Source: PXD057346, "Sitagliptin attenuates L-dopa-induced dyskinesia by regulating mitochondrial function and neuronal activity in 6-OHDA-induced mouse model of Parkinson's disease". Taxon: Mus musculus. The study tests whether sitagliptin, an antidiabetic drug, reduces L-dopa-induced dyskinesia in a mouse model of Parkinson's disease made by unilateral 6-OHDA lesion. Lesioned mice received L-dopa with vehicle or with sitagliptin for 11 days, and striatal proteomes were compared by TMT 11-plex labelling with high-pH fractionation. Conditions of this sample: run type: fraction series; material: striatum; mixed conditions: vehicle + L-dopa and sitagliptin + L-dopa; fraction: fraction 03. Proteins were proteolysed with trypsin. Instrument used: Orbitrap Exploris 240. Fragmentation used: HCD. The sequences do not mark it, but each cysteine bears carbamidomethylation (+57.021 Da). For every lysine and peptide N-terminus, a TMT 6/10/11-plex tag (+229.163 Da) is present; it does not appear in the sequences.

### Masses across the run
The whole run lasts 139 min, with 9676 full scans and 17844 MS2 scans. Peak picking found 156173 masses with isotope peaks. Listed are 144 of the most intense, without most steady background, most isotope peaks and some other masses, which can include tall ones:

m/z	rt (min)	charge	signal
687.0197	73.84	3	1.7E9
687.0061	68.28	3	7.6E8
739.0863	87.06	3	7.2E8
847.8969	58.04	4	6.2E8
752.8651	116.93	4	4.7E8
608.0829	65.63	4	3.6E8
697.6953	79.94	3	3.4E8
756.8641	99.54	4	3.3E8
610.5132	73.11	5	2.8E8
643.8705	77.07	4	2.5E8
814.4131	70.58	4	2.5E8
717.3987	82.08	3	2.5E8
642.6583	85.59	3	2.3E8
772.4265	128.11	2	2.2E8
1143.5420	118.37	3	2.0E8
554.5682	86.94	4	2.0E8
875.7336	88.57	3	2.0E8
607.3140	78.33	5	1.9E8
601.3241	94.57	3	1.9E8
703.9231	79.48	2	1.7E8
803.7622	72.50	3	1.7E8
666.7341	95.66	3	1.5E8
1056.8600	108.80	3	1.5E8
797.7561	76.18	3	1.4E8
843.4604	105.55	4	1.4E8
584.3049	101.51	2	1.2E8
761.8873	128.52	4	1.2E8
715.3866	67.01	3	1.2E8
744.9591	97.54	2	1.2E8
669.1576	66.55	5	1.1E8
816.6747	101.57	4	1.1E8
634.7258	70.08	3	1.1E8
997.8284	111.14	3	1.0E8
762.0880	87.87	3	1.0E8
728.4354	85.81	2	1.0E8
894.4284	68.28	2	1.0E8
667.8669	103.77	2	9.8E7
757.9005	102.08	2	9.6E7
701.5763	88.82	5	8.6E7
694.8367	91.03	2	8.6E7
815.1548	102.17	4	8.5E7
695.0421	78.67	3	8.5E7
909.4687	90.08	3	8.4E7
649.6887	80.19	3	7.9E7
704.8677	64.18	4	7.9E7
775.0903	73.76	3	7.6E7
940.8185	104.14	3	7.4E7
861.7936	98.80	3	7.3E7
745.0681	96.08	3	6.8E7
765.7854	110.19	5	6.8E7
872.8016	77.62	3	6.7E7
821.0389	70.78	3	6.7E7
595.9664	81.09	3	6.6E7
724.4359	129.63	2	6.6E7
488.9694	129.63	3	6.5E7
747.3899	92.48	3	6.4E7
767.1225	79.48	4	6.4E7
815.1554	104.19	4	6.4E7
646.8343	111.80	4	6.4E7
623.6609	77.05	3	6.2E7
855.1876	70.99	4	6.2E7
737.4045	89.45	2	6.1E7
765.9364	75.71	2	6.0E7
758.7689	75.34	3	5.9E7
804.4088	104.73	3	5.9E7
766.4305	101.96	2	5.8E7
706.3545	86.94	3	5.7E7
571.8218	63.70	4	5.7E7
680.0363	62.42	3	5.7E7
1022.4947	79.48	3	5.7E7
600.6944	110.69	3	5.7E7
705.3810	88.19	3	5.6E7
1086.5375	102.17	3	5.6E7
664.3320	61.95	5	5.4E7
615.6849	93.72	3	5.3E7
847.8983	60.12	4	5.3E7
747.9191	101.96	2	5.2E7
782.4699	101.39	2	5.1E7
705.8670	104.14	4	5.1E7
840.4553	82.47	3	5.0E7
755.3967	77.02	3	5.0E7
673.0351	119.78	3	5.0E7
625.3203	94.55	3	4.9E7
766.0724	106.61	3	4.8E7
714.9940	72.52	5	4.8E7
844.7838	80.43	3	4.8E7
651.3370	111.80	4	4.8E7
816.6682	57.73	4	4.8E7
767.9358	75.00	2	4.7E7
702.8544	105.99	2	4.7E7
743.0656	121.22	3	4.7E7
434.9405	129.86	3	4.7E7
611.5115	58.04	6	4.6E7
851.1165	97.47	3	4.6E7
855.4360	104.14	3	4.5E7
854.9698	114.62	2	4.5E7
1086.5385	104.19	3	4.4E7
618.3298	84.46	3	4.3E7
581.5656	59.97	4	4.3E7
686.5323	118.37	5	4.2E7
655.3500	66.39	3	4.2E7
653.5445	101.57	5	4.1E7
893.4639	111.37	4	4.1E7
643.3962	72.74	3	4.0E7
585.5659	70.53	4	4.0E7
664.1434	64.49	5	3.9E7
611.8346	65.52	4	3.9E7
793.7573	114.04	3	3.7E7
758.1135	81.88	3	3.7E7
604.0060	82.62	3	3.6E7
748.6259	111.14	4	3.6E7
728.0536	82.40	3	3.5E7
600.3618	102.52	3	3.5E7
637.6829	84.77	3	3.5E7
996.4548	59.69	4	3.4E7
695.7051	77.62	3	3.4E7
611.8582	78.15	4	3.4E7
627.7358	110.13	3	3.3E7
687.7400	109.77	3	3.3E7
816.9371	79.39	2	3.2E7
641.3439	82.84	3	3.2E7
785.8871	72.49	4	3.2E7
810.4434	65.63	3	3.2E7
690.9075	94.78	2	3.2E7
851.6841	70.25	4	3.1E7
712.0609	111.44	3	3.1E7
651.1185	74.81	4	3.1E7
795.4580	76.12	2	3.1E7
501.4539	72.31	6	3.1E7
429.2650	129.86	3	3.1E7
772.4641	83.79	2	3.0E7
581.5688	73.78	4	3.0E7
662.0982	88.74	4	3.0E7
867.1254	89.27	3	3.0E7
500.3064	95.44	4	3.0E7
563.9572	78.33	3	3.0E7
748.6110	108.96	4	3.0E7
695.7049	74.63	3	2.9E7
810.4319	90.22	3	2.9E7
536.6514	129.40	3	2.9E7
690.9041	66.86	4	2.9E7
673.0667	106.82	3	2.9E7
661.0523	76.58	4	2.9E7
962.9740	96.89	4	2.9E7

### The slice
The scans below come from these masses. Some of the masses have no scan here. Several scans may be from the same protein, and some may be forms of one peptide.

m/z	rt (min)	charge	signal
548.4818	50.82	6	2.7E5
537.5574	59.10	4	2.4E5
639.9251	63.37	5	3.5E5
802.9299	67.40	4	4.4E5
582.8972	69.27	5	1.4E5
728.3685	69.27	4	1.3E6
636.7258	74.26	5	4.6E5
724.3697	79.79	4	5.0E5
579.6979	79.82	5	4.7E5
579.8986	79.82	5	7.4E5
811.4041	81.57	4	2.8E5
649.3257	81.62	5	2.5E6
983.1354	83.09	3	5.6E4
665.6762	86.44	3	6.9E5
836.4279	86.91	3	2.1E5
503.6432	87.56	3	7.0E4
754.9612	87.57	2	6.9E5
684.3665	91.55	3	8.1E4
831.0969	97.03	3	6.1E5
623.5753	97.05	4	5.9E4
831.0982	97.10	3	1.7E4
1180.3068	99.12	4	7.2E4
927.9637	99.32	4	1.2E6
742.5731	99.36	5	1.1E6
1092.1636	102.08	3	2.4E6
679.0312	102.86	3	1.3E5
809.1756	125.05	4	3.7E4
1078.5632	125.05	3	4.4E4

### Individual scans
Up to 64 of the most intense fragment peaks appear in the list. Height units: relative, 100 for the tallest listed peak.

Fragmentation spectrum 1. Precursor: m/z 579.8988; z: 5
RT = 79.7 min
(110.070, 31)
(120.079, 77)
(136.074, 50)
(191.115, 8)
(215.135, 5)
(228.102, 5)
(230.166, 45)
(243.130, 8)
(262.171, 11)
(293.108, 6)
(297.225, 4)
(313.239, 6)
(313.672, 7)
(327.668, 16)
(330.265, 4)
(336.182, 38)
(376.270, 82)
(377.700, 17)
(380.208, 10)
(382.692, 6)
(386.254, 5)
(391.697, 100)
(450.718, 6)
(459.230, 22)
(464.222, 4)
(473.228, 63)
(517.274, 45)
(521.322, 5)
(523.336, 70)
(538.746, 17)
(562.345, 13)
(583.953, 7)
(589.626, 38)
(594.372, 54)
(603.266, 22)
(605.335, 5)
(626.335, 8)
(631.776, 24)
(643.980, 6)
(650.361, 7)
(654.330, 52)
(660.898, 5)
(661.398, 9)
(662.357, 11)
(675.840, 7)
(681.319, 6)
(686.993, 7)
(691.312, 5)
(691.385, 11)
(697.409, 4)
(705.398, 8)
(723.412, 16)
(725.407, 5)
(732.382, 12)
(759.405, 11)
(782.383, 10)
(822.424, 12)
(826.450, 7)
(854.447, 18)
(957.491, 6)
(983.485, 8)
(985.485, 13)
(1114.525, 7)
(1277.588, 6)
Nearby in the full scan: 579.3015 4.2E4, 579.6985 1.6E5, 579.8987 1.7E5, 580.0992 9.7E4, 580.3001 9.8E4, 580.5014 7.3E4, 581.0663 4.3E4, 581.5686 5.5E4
Leading candidate: TADHQYMEGFKYELEAFK with an M+1 precursor 0.99
Protein: Hsp90 co-chaperone Cdc37 (Cdc37, Q61081)
Peak annotations:
376.270  y1+
523.336  y2+
262.171  y2++
594.372  y3+
723.412  y4+
517.274  b3+
654.330  b4+
327.668  b4++
782.383  b5+
391.697  b5++
473.228  b6++
538.746  b7++
603.266  b8++
631.776  b9++
589.626  b11+++
643.980  b12+++
686.993  b13+++
705.398  y4-H2O+
382.692  b5-H2O++
464.222  b6-H2O++
626.335  a4+
215.135  EL-CO internal
243.130  EL internal
293.108  YE internal
521.322  KY internal
562.345  GFK internal
650.361  KYE internal
691.385  EGFK internal
725.407  GFKY internal
110.070  imm. H
120.079  imm. F
136.074  imm. Y
230.166  whole tag

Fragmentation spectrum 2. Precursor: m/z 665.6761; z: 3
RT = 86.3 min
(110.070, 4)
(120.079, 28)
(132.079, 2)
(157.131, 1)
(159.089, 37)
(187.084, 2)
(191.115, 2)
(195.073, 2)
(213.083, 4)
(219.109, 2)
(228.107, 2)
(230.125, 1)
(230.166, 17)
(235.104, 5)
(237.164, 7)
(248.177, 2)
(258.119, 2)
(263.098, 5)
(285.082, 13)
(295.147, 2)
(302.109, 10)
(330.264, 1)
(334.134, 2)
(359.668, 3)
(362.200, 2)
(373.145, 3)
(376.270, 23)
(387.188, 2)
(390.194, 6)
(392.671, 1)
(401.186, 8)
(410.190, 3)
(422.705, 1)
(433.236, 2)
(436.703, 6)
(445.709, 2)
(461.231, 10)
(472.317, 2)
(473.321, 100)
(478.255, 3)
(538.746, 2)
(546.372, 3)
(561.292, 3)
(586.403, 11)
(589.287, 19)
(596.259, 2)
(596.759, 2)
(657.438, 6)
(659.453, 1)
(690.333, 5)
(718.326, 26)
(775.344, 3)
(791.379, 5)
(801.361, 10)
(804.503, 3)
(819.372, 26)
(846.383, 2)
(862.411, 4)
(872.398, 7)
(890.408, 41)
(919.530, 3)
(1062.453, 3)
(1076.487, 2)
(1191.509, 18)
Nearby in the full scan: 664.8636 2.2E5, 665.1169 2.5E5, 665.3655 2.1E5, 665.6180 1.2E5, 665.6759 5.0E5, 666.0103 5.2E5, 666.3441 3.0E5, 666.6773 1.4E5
Leading candidate: CAQETAWDFALPK 0.99
Protein: Calcium uptake protein 1, mitochondrial (Micu1, Q8VCX5)
Peak annotations:
376.270  y1+
473.321  y2+
237.164  y2++
586.403  y3+
657.438  y4+
804.503  y5+
919.530  y6+
390.194  b1+
461.231  b2+
589.287  b3+
718.326  b4+
819.372  b5+
890.408  b6+
1076.487  b7+
1191.509  b8+
801.361  b5-H2O+
872.398  b6-H2O+
362.200  a1+
433.236  a2+
561.292  a3+
690.333  a4+
791.379  a5+
862.411  a6+
191.115  FA-CO internal
219.109  FA internal
230.125  AW-CO internal
235.104  DF-CO internal
258.119  AW internal
263.098  DF internal
302.109  WD internal
334.134  DFA internal
373.145  AWD internal
120.079  imm. F
159.089  imm. W
230.166  whole tag

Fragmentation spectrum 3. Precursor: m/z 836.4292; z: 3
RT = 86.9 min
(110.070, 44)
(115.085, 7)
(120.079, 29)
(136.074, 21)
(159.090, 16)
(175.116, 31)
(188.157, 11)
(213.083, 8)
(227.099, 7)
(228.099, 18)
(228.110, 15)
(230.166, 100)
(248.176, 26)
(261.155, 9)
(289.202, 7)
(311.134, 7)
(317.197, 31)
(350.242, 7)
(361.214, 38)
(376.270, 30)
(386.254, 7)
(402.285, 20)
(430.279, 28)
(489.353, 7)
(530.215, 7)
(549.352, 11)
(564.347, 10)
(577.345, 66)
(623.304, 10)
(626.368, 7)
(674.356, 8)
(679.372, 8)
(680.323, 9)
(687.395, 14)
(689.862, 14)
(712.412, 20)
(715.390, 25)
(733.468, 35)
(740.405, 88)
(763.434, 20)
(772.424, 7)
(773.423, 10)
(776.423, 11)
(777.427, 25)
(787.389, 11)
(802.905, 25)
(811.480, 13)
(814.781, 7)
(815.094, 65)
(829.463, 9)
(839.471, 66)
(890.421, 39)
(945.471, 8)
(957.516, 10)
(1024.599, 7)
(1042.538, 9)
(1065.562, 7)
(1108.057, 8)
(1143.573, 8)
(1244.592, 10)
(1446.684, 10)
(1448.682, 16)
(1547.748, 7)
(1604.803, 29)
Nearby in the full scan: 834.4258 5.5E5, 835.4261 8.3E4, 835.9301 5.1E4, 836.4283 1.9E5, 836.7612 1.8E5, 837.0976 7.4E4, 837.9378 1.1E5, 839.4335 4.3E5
Leading candidate: SIFYVPEMKPSM(ox)FDVSR 0.90 or SIFYVPEM(ox)KPSMFDVSR 0.10
The fragments leave the site open.
Protein: Heat shock protein 75 kDa, mitochondrial (Trap1, Q9CQN1)
Peak annotations (top candidate):
175.116  y1+
361.214  y3+
623.304  y5+
317.197  b1+
430.279  b2+
577.345  b3+
740.405  b4+
839.471  b5+
1065.562  b7+
777.427  b9++
890.421  y8-CH4SO+
1604.803  y12-CH4SO+
289.202  a1+
402.285  a2+
549.352  a3+
712.412  a4+
811.480  a5+
815.094  parent-CH4SO+++
715.390  PEMK internal
120.079  imm. F
136.074  imm. Y
230.166  whole tag

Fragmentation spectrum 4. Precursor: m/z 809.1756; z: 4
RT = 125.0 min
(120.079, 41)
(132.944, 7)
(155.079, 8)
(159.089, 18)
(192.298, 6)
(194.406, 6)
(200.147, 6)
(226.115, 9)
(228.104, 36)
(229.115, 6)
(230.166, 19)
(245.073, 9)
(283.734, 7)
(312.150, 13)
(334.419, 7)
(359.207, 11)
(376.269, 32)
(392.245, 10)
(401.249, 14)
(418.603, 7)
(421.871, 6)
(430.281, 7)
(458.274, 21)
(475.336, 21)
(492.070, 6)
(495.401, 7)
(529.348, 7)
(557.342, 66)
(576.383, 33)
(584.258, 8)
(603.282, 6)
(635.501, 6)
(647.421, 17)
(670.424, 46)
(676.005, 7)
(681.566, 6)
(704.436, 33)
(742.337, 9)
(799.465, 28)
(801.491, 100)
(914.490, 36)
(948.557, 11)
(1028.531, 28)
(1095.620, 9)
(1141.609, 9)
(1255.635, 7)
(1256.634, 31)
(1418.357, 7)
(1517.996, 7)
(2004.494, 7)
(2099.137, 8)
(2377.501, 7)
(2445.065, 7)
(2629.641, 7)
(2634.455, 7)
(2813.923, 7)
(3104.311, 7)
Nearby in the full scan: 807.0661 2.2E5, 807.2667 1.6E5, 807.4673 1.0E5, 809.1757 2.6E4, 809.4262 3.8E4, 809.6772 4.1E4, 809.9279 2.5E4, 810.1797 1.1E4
Leading candidate: EVVLEDNLDPVDTGNWLFFPGATVK 0.99
Protein: Reelin (Reln, Q60841)
Peak annotations:
376.269  y1+
475.336  y2+
576.383  y3+
647.421  y4+
704.436  y5+
801.491  y6+
401.249  y6++
948.557  y7+
1095.620  y8+
359.207  b1+
458.274  b2+
557.342  b3+
670.424  b4+
799.465  b5+
914.490  b6+
1028.531  b7+
1141.609  b8+
1256.634  b9+
392.245  y6-H2O++
430.281  a2+
529.348  a3+
155.079  PG internal
226.115  PGA internal
229.115  LD internal
245.073  ED internal
312.150  DPV internal
584.258  PVDTGN internal
120.079  imm. F
159.089  imm. W
230.166  whole tag

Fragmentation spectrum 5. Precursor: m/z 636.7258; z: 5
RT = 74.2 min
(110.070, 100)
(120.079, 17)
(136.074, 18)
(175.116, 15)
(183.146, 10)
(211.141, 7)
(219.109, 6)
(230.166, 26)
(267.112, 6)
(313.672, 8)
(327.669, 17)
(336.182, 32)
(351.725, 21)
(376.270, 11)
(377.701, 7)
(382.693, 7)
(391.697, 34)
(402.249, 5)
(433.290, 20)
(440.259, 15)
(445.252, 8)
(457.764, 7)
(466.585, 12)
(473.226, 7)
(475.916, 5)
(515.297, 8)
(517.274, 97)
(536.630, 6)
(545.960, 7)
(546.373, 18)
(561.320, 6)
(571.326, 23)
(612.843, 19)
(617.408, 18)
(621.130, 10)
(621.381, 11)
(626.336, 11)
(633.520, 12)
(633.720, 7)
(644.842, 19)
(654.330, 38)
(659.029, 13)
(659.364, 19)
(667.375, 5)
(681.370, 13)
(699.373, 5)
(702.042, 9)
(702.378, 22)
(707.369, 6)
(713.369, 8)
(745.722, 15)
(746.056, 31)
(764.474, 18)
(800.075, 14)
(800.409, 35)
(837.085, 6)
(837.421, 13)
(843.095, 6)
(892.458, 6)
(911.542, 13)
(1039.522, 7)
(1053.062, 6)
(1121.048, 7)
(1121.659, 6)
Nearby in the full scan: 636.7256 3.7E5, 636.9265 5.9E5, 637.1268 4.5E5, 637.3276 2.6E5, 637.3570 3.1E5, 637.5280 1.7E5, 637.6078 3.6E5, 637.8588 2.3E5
Leading candidate: TADHQYMEGFKYELEAFKER 0.99
Protein: Hsp90 co-chaperone Cdc37 (Cdc37, Q61081)
Peak annotations:
175.116  y1+
440.259  y5++
561.320  y7++
707.369  y9++
659.029  y12+++
702.042  y13+++
745.722  y14+++
800.075  y15+++
402.249  b2+
517.274  b3+
654.330  b4+
327.669  b4++
391.697  b5++
473.226  b6++
382.693  b5-H2O++
626.336  a4+
219.109  AF internal
110.070  imm. H
120.079  imm. F
136.074  imm. Y
230.166  whole tag
659.364  y12+++ isotope
746.056  y14+++ isotope
800.409  y15+++ isotope

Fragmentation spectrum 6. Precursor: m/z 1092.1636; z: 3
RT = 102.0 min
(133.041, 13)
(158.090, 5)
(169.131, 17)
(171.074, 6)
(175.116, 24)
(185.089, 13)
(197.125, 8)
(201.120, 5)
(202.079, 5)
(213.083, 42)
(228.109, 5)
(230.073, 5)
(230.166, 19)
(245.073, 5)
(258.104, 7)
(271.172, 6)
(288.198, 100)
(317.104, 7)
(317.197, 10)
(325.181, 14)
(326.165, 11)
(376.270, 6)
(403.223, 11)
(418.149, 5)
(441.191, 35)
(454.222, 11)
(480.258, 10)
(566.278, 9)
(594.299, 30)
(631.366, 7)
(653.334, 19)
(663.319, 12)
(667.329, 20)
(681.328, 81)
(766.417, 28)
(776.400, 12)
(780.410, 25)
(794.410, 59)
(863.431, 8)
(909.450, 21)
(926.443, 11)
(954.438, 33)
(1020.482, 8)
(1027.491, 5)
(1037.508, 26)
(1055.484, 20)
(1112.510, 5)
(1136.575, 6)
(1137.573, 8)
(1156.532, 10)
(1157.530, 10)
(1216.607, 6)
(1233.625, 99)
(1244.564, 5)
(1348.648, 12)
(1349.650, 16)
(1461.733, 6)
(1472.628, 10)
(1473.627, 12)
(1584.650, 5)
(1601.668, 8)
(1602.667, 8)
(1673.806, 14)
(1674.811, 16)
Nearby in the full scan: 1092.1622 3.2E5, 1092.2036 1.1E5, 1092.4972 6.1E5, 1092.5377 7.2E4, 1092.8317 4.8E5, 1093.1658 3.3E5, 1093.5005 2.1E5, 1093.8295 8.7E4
Leading candidate: SYNSICTTSNDEPDLDPVQELTYDLR 0.99
Protein: WD repeat-containing protein 11 (Wdr11, Q8K1X1)
Peak annotations:
175.116  y1+
288.198  y2+
403.223  y3+
566.278  y4+
667.329  y5+
780.410  y6+
909.450  y7+
1037.508  y8+
1136.575  y9+
1233.625  y10+
1348.648  y11+
1461.733  y12+
1673.806  y14+
317.197  b1+
480.258  b2+
594.299  b3+
681.328  b4+
794.410  b5+
954.438  b6+
1055.484  b7+
1156.532  b8+
1472.628  b11+
1601.668  b12+
158.090  y1-NH3+
271.172  y2-NH3+
1020.482  y8-NH3+
1216.607  y10-NH3+
663.319  b4-H2O+
776.400  b5-H2O+
1584.650  b12-NH3+
653.334  a4+
766.417  a5+
926.443  a6+
1027.491  a7+
169.131  PV-CO internal
185.089  PD-CO internal
197.125  PV internal
201.120  SI internal
202.079  NS internal
213.083  PD internal
230.073  ND internal
245.073  DE internal
258.104  QE internal
317.104  SND internal
325.181  PVQ internal
326.165  PDL internal
418.149  TSND internal
441.191  PDLD internal
454.222  PVQE internal
133.041  imm. C(cam)
230.166  whole tag
1137.573  y9+ isotope
1157.530  b8+ isotope
1349.650  y11+ isotope
1473.627  b11+ isotope
1602.667  b12+ isotope
1674.811  y14+ isotope

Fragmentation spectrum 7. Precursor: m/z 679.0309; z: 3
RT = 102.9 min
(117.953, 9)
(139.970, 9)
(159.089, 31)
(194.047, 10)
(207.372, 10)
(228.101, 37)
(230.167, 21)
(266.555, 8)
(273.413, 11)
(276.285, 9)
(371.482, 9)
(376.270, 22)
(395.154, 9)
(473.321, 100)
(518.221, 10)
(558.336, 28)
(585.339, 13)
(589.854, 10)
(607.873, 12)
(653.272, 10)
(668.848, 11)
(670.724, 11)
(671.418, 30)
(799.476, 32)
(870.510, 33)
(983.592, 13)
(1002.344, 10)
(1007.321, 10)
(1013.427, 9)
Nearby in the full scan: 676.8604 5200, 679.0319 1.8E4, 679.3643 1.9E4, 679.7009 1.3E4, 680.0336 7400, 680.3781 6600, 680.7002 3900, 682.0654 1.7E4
Leading candidate: INTLQAIWMM(ox)DPK 0.55 or INTLQAIWM(ox)MDPK 0.45
The fragments leave the site open.
Protein: Heat shock protein 75 kDa, mitochondrial (Trap1, Q9CQN1)
Peak annotations (top candidate):
376.270  y1+
473.321  y2+
558.336  b3+
671.418  b4+
799.476  b5+
870.510  b6+
983.592  b7+
159.089  imm. W
230.167  whole tag

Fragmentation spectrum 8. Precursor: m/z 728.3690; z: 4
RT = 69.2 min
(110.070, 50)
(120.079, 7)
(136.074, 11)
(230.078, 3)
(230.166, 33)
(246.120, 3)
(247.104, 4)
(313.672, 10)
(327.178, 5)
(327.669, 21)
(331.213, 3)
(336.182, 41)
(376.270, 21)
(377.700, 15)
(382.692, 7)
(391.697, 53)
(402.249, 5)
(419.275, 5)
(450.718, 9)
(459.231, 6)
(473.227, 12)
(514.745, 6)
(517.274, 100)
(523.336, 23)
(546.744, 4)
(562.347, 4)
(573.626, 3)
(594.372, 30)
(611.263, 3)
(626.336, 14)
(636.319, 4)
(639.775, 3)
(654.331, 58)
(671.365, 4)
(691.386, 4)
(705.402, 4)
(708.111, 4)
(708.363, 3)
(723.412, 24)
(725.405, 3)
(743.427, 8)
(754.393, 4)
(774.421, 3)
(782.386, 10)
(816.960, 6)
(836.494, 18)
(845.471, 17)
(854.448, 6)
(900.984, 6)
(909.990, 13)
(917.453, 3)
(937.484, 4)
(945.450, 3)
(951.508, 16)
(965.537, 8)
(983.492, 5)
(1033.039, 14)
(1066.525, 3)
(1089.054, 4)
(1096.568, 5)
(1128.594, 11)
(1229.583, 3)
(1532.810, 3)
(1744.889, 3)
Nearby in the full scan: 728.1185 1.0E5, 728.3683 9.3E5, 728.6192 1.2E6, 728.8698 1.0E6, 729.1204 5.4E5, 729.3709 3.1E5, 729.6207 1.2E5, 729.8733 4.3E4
Relative to scan 5, the neutral mass is about 269.15 Da lighter. Recurring here: that scan's b2+, b3+, b4+, b4++, b5++ and b6++.
Leading candidate: TADHQYM(ox)EGFKYELEAFK 0.99
Protein: Hsp90 co-chaperone Cdc37 (Cdc37, Q61081)
Peak annotations:
376.270  y1+
523.336  y2+
594.372  y3+
723.412  y4+
836.494  y5+
965.537  y6+
1128.594  y7+
743.427  y8++
816.960  y9++
845.471  y10++
909.990  y11++
331.213  b1+
402.249  b2+
517.274  b3+
654.331  b4+
327.669  b4++
782.386  b5+
391.697  b5++
945.450  b6+
473.227  b6++
546.744  b7++
611.263  b8++
639.775  b9++
705.402  y4-H2O+
900.984  y11-H2O++
636.319  b4-H2O+
382.692  b5-H2O++
626.336  a4+
754.393  a5+
917.453  a6+
562.347  GFK internal
691.386  EGFK internal
725.405  GFKY internal
110.070  imm. H
120.079  imm. F
136.074  imm. Y
230.166  whole tag

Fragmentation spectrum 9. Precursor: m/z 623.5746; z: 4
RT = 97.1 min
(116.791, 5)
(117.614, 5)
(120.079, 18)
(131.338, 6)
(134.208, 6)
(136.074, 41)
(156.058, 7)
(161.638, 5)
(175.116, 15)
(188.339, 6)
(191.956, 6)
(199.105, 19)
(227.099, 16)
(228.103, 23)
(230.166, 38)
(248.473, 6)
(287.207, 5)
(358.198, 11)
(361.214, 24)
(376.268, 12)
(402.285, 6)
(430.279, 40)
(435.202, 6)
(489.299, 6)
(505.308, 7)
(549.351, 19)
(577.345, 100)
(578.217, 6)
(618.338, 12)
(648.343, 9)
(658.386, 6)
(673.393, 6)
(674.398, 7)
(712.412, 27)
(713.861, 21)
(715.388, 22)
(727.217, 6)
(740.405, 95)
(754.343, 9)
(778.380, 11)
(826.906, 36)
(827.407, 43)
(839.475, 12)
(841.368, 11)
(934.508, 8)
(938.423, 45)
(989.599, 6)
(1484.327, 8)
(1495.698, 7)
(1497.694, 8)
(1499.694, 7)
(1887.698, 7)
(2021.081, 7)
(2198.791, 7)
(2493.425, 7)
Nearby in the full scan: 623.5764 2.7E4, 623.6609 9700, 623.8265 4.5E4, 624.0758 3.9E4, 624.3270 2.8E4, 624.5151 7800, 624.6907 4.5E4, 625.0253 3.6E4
Relative to scan 3, the neutral mass is about 16.00 Da lighter. The peaks in common include that scan's b2+, b3+, b4+, b5+, y1+ and y3+.
Leading candidate: SIFYVPEMKPSMFDVSR 0.99
Protein: Heat shock protein 75 kDa, mitochondrial (Trap1, Q9CQN1)
Peak annotations:
175.116  y1+
361.214  y3+
754.343  y6+
841.368  y7+
938.423  y8+
648.343  y9++
713.861  y10++
778.380  y11++
826.906  y12++
430.279  b2+
577.345  b3+
740.405  b4+
839.475  b5+
402.285  a2+
549.351  a3+
712.412  a4+
199.105  PE-CO internal
227.099  PE internal
489.299  MK internal
578.217  PSMFD internal
618.338  EMK internal
715.388  PEMK internal
120.079  imm. F
136.074  imm. Y
230.166  whole tag
827.407  y12++ isotope

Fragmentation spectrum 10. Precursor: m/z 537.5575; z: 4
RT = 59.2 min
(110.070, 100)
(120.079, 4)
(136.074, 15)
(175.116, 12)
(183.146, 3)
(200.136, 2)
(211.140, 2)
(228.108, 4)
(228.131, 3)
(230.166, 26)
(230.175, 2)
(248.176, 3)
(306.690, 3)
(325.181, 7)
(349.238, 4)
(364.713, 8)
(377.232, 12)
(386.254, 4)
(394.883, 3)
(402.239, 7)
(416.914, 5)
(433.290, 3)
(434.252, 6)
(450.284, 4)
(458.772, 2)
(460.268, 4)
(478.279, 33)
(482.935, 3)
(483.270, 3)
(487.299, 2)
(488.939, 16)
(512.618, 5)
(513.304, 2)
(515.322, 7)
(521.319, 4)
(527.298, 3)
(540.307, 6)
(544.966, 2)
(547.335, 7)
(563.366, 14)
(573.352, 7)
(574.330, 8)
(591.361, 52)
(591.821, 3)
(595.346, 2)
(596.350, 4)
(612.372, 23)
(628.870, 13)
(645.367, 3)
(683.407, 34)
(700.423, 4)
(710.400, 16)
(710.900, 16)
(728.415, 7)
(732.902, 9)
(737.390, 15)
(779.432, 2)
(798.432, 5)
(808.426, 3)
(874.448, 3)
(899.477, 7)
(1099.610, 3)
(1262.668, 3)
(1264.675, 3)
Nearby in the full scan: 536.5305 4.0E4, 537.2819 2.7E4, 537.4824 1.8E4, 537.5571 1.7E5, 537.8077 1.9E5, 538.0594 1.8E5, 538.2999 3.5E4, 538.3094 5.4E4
Leading candidate: FTLHYKTDAPLNIR 0.99
Protein: Heat shock protein 75 kDa, mitochondrial (Trap1, Q9CQN1)
Peak annotations:
175.116  y1+
402.239  y3+
515.322  y4+
612.372  y5+
306.690  y5++
683.407  y6+
798.432  y7+
899.477  y8+
628.870  y9++
710.400  y10++
377.232  b1+
478.279  b2+
591.361  b3+
728.415  b4+
364.713  b4++
416.914  b6+++
732.902  b8++
488.939  b8+++
512.618  b9+++
544.966  b10+++
595.346  y5-NH3+
460.268  b2-H2O+
573.352  b3-H2O+
349.238  a1+
450.284  a2+
563.366  a3+
700.423  a4+
183.146  PL-CO internal
200.136  LN-CO internal
211.140  PL internal
228.131  LN internal
325.181  PLN internal
521.319  YK internal
574.330  KTD internal
645.367  KTDA internal
737.390  YKTD internal
110.070  imm. H
120.079  imm. F
136.074  imm. Y
230.166  whole tag
710.900  y10++ isotope

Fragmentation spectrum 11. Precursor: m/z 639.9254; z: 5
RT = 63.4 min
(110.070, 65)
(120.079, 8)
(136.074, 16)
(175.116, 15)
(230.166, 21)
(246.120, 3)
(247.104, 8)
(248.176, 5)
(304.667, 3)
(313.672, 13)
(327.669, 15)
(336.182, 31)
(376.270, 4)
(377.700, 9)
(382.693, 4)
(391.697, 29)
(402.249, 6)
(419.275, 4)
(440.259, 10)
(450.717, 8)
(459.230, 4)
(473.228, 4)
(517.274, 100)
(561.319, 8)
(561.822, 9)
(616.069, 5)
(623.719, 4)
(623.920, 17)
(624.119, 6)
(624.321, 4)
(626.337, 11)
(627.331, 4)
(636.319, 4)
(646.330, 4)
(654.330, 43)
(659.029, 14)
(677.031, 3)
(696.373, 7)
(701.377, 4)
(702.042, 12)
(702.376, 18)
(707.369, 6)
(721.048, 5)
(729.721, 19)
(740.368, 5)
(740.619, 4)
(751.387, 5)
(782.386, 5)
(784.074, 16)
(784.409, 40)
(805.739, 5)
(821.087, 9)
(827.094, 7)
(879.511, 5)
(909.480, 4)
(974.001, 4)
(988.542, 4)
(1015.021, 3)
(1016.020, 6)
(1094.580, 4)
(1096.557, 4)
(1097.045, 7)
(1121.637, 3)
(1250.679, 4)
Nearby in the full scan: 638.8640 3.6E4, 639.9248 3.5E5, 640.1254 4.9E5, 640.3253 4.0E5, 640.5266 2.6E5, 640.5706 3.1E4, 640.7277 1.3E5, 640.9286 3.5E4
Against scan 5, the neutral mass is about 16.00 Da heavier. Shared peaks include scan 5's b5++, b6++, y1+, y5++, y7++, y9++, y12+++ and y13+++.
Leading candidate: TADHQYM(ox)EGFKYELEAFKER 0.99
Protein: Hsp90 co-chaperone Cdc37 (Cdc37, Q61081)
Peak annotations:
175.116  y1+
879.511  y5+
440.259  y5++
1121.637  y7+
561.319  y7++
1250.679  y8+
707.369  y9++
659.029  y12+++
702.042  y13+++
402.249  b2+
517.274  b3+
654.330  b4+
327.669  b4++
782.386  b5+
391.697  b5++
473.228  b6++
382.693  b5-H2O++
626.337  a4+
636.319  parent-H2O^5
110.070  imm. H
120.079  imm. F
136.074  imm. Y
230.166  whole tag
561.822  y7++ isotope
702.376  y13+++ isotope

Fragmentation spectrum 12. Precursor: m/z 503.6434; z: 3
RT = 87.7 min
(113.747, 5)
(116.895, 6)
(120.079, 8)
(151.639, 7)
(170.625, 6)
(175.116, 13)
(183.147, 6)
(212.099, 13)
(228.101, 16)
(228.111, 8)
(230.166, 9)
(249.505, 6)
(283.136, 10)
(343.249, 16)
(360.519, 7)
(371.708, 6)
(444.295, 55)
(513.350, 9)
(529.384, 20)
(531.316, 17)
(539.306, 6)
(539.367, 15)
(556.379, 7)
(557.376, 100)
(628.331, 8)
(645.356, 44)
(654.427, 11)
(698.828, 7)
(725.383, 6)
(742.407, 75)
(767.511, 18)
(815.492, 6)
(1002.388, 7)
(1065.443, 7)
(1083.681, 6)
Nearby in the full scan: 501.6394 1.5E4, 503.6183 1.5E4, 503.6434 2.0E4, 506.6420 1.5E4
Leading candidate: ITIPLPNAALTR 0.99
Protein: Reelin (Reln, Q60841)
Peak annotations:
175.116  y1+
531.316  y5+
645.356  y6+
742.407  y7+
371.708  y7++
343.249  b1+
444.295  b2+
557.376  b3+
654.427  b4+
767.511  b5+
628.331  y6-NH3+
725.383  y7-NH3+
539.367  b3-H2O+
529.384  a3+
212.099  PN internal
283.136  PNA internal
230.166  whole tag

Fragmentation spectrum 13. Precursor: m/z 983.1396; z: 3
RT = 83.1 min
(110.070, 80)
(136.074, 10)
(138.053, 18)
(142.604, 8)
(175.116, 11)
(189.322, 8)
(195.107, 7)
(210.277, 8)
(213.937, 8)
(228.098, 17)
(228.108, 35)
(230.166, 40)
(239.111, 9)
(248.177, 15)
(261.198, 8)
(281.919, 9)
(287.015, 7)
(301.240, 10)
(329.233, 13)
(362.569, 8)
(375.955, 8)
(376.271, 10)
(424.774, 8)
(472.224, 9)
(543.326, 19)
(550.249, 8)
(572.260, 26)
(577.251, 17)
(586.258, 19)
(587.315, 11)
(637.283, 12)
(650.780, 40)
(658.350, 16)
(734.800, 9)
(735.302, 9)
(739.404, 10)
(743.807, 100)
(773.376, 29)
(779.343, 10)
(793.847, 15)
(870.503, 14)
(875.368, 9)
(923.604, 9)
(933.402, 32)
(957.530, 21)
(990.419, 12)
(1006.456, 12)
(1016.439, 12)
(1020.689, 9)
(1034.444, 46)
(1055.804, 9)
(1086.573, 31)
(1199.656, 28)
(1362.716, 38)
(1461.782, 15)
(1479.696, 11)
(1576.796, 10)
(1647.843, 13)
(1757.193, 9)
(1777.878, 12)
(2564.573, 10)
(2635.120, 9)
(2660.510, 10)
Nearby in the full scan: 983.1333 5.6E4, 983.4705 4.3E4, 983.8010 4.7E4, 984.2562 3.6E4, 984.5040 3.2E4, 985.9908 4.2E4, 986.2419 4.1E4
Leading candidate: VVN(deam)DDCTHEADVYIESGIIQQVGR 0.98
Protein: Dihydropyrimidinase-related protein 5 (Dpysl5, Q9EQF6)
Peak annotations:
175.116  y1+
587.315  y5+
870.503  y8+
957.530  y9+
1086.573  y10+
1199.656  y11+
1362.716  y12+
1461.782  y13+
1576.796  y14+
1647.843  y15+
329.233  b1+
543.326  b3+
658.350  b4+
773.376  b5+
933.402  b6+
1034.444  b7+
586.258  b8++
650.780  b9++
743.807  b11++
1016.439  b7-H2O+
577.251  b8-H2O++
734.800  b11-H2O++
735.302  b11-NH3++
301.240  a1+
1006.456  a7+
239.111  TH internal
110.070  imm. H
136.074  imm. Y
230.166  whole tag

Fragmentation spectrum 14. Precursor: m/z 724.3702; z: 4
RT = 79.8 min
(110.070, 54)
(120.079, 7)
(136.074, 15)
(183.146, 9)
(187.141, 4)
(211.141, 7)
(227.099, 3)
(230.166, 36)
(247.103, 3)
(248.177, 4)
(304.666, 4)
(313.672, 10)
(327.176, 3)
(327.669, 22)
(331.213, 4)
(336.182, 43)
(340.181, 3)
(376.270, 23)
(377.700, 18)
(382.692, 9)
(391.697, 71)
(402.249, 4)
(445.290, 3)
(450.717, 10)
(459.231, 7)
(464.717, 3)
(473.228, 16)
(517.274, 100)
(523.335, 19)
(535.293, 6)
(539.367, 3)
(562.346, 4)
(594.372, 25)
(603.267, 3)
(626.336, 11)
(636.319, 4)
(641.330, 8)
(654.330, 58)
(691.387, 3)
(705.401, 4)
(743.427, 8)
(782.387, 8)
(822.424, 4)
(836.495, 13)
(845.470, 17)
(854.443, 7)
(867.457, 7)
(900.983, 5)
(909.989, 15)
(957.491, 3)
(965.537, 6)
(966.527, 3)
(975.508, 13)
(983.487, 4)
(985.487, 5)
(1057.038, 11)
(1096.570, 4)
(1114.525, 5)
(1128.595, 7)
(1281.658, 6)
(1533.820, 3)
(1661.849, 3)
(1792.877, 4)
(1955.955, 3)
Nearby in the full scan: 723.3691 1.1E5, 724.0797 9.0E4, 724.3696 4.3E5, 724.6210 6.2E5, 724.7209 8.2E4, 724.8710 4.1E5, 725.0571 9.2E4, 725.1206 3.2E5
Relative to scan 8, this peptide measures about 16.00 Da lighter. Shared peaks include scan 8's y2+, y3+, y5+, y6+, y7+, y8++, y10++ and y11++. Moved by the same mass, divided by the ion's charge: that scan's b8++ to 603.267.
Leading candidate: TADHQYMEGFKYELEAFK 0.99
Protein: Hsp90 co-chaperone Cdc37 (Cdc37, Q61081)
Peak annotations:
376.270  y1+
523.335  y2+
594.372  y3+
836.495  y5+
965.537  y6+
1128.595  y7+
743.427  y8++
845.470  y10++
909.989  y11++
975.508  y12++
1057.038  y13++
331.213  b1+
402.249  b2+
517.274  b3+
654.330  b4+
327.669  b4++
782.387  b5+
391.697  b5++
473.228  b6++
603.267  b8++
705.401  y4-H2O+
900.983  y11-H2O++
636.319  b4-H2O+
382.692  b5-H2O++
464.717  b6-NH3++
626.336  a4+
562.346  GFK internal
691.387  EGFK internal
110.070  imm. H
120.079  imm. F
136.074  imm. Y
230.166  whole tag

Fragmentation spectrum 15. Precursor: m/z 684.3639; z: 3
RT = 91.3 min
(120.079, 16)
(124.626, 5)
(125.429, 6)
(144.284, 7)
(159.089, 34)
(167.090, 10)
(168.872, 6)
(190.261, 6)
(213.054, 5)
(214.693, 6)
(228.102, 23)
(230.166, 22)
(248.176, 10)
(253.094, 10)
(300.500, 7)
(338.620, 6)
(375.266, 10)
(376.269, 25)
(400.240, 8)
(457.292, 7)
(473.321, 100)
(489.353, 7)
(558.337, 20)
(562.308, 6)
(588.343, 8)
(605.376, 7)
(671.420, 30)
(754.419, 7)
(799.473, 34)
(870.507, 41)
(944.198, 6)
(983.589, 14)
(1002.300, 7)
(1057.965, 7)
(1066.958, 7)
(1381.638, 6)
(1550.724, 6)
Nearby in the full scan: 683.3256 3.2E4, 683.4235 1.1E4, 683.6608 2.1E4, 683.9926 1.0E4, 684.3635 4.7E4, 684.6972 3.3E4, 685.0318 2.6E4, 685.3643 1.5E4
Leading candidate: INTLQAIWM(ox)M(ox)DPK 0.99
Protein: Heat shock protein 75 kDa, mitochondrial (Trap1, Q9CQN1)
Peak annotations:
376.269  y1+
473.321  y2+
588.343  y3+
457.292  b2+
558.337  b3+
671.420  b4+
799.473  b5+
870.507  b6+
983.589  b7+
159.089  imm. W
230.166  whole tag

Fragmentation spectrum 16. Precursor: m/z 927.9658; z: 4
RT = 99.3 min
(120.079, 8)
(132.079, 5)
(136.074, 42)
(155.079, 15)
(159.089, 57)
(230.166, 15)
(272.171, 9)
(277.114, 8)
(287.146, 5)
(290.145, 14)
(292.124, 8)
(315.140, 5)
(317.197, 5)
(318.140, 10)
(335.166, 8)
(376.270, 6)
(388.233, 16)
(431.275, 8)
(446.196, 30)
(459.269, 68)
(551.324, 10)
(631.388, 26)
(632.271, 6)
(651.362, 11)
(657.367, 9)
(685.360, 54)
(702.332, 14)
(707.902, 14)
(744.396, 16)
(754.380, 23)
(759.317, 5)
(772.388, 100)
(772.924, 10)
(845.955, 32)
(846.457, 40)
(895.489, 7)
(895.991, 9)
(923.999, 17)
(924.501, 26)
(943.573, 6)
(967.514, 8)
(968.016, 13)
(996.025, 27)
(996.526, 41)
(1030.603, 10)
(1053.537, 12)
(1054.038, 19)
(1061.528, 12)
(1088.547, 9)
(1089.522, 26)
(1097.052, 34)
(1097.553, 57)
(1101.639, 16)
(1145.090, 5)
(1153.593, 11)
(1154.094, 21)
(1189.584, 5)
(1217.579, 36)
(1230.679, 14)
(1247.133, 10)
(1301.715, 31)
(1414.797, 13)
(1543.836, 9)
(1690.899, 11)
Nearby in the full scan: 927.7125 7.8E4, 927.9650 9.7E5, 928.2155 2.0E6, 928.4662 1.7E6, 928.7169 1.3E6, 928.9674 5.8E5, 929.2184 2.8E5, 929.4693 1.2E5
Leading candidate: SAAPESPGYQWLSDGSGVFEIAEASGVRPGTK 0.99
Protein: Heat shock protein 75 kDa, mitochondrial (Trap1, Q9CQN1)
Peak annotations:
376.270  y1+
631.388  y4+
943.573  y7+
1030.603  y8+
1101.639  y9+
551.324  y9++
1230.679  y10+
1301.715  y11+
651.362  y11++
1414.797  y12+
707.902  y12++
1543.836  y13+
1690.899  y14+
845.955  y14++
895.489  y15++
923.999  y16++
967.514  y17++
996.025  y18++
1053.537  y19++
1097.052  y20++
1153.593  y21++
317.197  b1+
388.233  b2+
459.269  b3+
685.360  b5+
772.388  b6+
1089.522  b9+
1217.579  b10+
1088.547  y20-NH3++
1145.090  y21-NH3++
754.380  b6-H2O+
431.275  a3+
657.367  a5+
744.396  a6+
1061.528  a9+
1189.584  a10+
155.079  PG internal
277.114  FE internal
287.146  QW-CO internal
292.124  YQ internal
315.140  QW internal
318.140  PGY internal
446.196  PGYQ internal
632.271  PGYQW internal
120.079  imm. F
136.074  imm. Y
159.089  imm. W
230.166  whole tag
846.457  y14++ isotope
895.991  y15++ isotope
924.501  y16++ isotope
968.016  y17++ isotope
996.526  y18++ isotope
1054.038  y19++ isotope
1097.553  y20++ isotope
1154.094  y21++ isotope

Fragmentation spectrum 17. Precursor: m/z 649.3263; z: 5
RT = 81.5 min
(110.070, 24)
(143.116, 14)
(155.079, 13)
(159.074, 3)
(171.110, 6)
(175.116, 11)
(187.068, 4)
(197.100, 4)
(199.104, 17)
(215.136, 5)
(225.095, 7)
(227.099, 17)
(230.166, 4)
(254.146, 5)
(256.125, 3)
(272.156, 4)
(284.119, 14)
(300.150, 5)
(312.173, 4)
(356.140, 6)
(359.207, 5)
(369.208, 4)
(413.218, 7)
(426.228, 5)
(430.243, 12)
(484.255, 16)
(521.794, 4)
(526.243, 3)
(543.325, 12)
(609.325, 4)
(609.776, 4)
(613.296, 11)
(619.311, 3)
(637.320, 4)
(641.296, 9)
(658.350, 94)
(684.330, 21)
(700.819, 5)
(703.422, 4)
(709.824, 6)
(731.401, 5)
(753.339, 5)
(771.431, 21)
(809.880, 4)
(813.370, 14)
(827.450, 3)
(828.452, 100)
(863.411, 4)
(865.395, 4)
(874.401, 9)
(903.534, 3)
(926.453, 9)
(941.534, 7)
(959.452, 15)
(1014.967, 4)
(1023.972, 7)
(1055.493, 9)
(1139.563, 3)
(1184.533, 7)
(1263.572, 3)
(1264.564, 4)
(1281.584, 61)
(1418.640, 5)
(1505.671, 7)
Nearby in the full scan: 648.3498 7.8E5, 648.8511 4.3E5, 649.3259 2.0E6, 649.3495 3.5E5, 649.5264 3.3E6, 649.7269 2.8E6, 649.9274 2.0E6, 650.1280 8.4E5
Leading candidate: EALDLGITGPEGIEISHPEELEAEATHR 0.99
Protein: Dihydropyrimidinase-related protein 5 (Dpysl5, Q9EQF6)
Peak annotations:
175.116  y1+
312.173  y2+
413.218  y3+
484.255  y4+
613.296  y5+
684.330  y6+
813.370  y7+
926.453  y8+
1055.493  y9+
1184.533  y10+
1281.584  y11+
641.296  y11++
1418.640  y12+
709.824  y12++
1505.671  y13+
753.339  y13++
809.880  y14++
874.401  y15++
959.452  y17++
1023.972  y18++
359.207  b1+
430.243  b2+
543.325  b3+
658.350  b4+
771.431  b5+
828.452  b6+
941.534  b7+
1263.572  y11-H2O+
1264.564  y11-NH3+
700.819  y12-H2O++
865.395  y15-H2O++
1014.967  y18-H2O++
143.116  LG-CO internal
155.079  GP internal
159.074  TG internal
171.110  LG internal
187.068  EG internal
197.100  SH-CO internal
199.104  PE-CO internal
215.136  IT internal
225.095  SH internal
227.099  PE internal
254.146  GIT-H2O internal
256.125  TGP internal
272.156  GIT internal
284.119  GPE internal
300.150  ALD internal
356.140  PEE internal
369.208  ITGP internal
526.243  PEGIE internal
110.070  imm. H
230.166  whole tag

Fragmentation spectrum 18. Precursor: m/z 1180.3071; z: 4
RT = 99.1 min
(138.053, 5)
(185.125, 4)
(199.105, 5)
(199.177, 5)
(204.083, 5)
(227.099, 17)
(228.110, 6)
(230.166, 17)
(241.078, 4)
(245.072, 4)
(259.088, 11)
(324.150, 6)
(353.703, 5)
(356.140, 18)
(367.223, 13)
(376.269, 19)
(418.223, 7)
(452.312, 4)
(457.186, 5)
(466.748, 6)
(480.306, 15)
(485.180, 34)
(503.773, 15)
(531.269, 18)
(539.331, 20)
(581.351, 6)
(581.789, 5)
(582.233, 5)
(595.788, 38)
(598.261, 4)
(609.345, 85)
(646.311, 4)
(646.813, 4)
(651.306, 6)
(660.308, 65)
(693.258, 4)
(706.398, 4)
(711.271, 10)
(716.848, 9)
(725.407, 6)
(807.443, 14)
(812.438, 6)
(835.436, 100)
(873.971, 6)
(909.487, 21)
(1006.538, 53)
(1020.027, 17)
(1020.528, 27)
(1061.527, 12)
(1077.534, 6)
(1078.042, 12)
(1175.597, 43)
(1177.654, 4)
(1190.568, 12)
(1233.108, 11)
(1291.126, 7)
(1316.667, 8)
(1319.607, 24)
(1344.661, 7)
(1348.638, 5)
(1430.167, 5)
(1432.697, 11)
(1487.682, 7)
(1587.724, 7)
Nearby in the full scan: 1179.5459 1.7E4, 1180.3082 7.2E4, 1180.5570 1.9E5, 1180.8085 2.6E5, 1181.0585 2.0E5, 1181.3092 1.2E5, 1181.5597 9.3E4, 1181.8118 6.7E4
Leading candidate: HLEPEPEEEIIAEDYDDDPVDYEATRIEGLPPSWYK 0.99
Protein: Polyglutamine-binding protein 1 (Pqbp1, Q91VJ5)
Peak annotations:
376.269  y1+
539.331  y2+
725.407  y3+
812.438  y4+
909.487  y5+
1006.538  y6+
503.773  y6++
873.971  y13++
1020.027  y15++
1077.534  y16++
1175.597  y18++
1233.108  y19++
367.223  b1+
480.306  b2+
609.345  b3+
706.398  b4+
353.703  b4++
835.436  b5+
418.223  b5++
466.748  b6++
1061.527  b7+
531.269  b7++
1190.568  b8+
595.788  b8++
1319.607  b9+
660.308  b9++
1432.697  b10+
716.848  b10++
651.306  b9-H2O++
452.312  a2+
581.351  a3+
807.443  a5+
185.125  IA internal
199.105  EP-CO internal
227.099  EP internal
241.078  EE-H2O internal
245.072  ED internal
259.088  EE internal
324.150  PEP internal
356.140  EPE internal
485.180  EPEE internal
582.233  PEPEE internal
598.261  PEEEI internal
711.271  PEPEEE internal
230.166  whole tag
1020.528  y15++ isotope
1078.042  y16++ isotope

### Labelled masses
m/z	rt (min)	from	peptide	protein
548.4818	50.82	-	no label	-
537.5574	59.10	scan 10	FTLHYKTDAPLNIR	Trap1
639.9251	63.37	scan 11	TADHQYM(ox)EGFKYELEAFKER	Cdc37
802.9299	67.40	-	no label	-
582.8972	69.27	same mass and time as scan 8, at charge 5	TADHQYM(ox)EGFKYELEAFK	Cdc37
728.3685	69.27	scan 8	TADHQYM(ox)EGFKYELEAFK	Cdc37
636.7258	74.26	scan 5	TADHQYMEGFKYELEAFKER	Cdc37
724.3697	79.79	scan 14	TADHQYMEGFKYELEAFK	Cdc37
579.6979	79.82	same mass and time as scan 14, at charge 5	TADHQYMEGFKYELEAFK	Cdc37
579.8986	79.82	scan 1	TADHQYMEGFKYELEAFK with an M+1 precursor	Cdc37
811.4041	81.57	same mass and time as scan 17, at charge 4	EALDLGITGPEGIEISHPEELEAEATHR	Dpysl5
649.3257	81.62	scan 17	EALDLGITGPEGIEISHPEELEAEATHR	Dpysl5
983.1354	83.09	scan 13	VVN(deam)DDCTHEADVYIESGIIQQVGR	Dpysl5
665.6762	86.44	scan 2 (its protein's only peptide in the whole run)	CAQETAWDFALPK	Micu1 (rests on one peptide)
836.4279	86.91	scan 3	SIFYVPEMKPSM(ox)FDVSR (site uncertain)	Trap1
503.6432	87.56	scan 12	ITIPLPNAALTR	Reln
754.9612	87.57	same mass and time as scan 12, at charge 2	ITIPLPNAALTR	Reln
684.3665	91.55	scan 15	INTLQAIWM(ox)M(ox)DPK	Trap1
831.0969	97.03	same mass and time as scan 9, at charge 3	SIFYVPEMKPSMFDVSR	Trap1
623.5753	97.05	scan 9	SIFYVPEMKPSMFDVSR	Trap1
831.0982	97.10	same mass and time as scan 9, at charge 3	SIFYVPEMKPSMFDVSR	Trap1
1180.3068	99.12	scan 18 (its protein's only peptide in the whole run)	HLEPEPEEEIIAEDYDDDPVDYEATRIEGLPPSWYK	Pqbp1 (rests on one peptide)
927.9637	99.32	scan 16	SAAPESPGYQWLSDGSGVFEIAEASGVRPGTK	Trap1
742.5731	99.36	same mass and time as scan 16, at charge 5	SAAPESPGYQWLSDGSGVFEIAEASGVRPGTK	Trap1
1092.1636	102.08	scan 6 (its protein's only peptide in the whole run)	SYNSICTTSNDEPDLDPVQELTYDLR	Wdr11 (rests on one peptide)
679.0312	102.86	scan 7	INTLQAIWMM(ox)DPK (site uncertain)	Trap1
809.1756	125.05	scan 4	EVVLEDNLDPVDTGNWLFFPGATVK	Reln
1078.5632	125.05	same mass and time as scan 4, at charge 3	EVVLEDNLDPVDTGNWLFFPGATVK	Reln

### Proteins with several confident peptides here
- Scans 1, 5, 8, 11 and 14: 2 peptides of Hsp90 co-chaperone Cdc37 (Cdc37, Q61081). These scans cover residues 244-263 of its 379 residues.
- Scans 3, 7, 9, 10, 15 and 16: 4 peptides of Heat shock protein 75 kDa, mitochondrial (Trap1, Q9CQN1). These scans cover residues 223-254, 294-306 and 329-359 of its 706 residues.
- Scans 4 and 12: 2 peptides of Reelin (Reln, Q60841). These scans cover residues 358-382 and 636-647 of its 3461 residues.
- Scans 13 and 17: 2 peptides of Dihydropyrimidinase-related protein 5 (Dpysl5, Q9EQF6). These scans cover residues 17-40 and 204-231 of its 564 residues.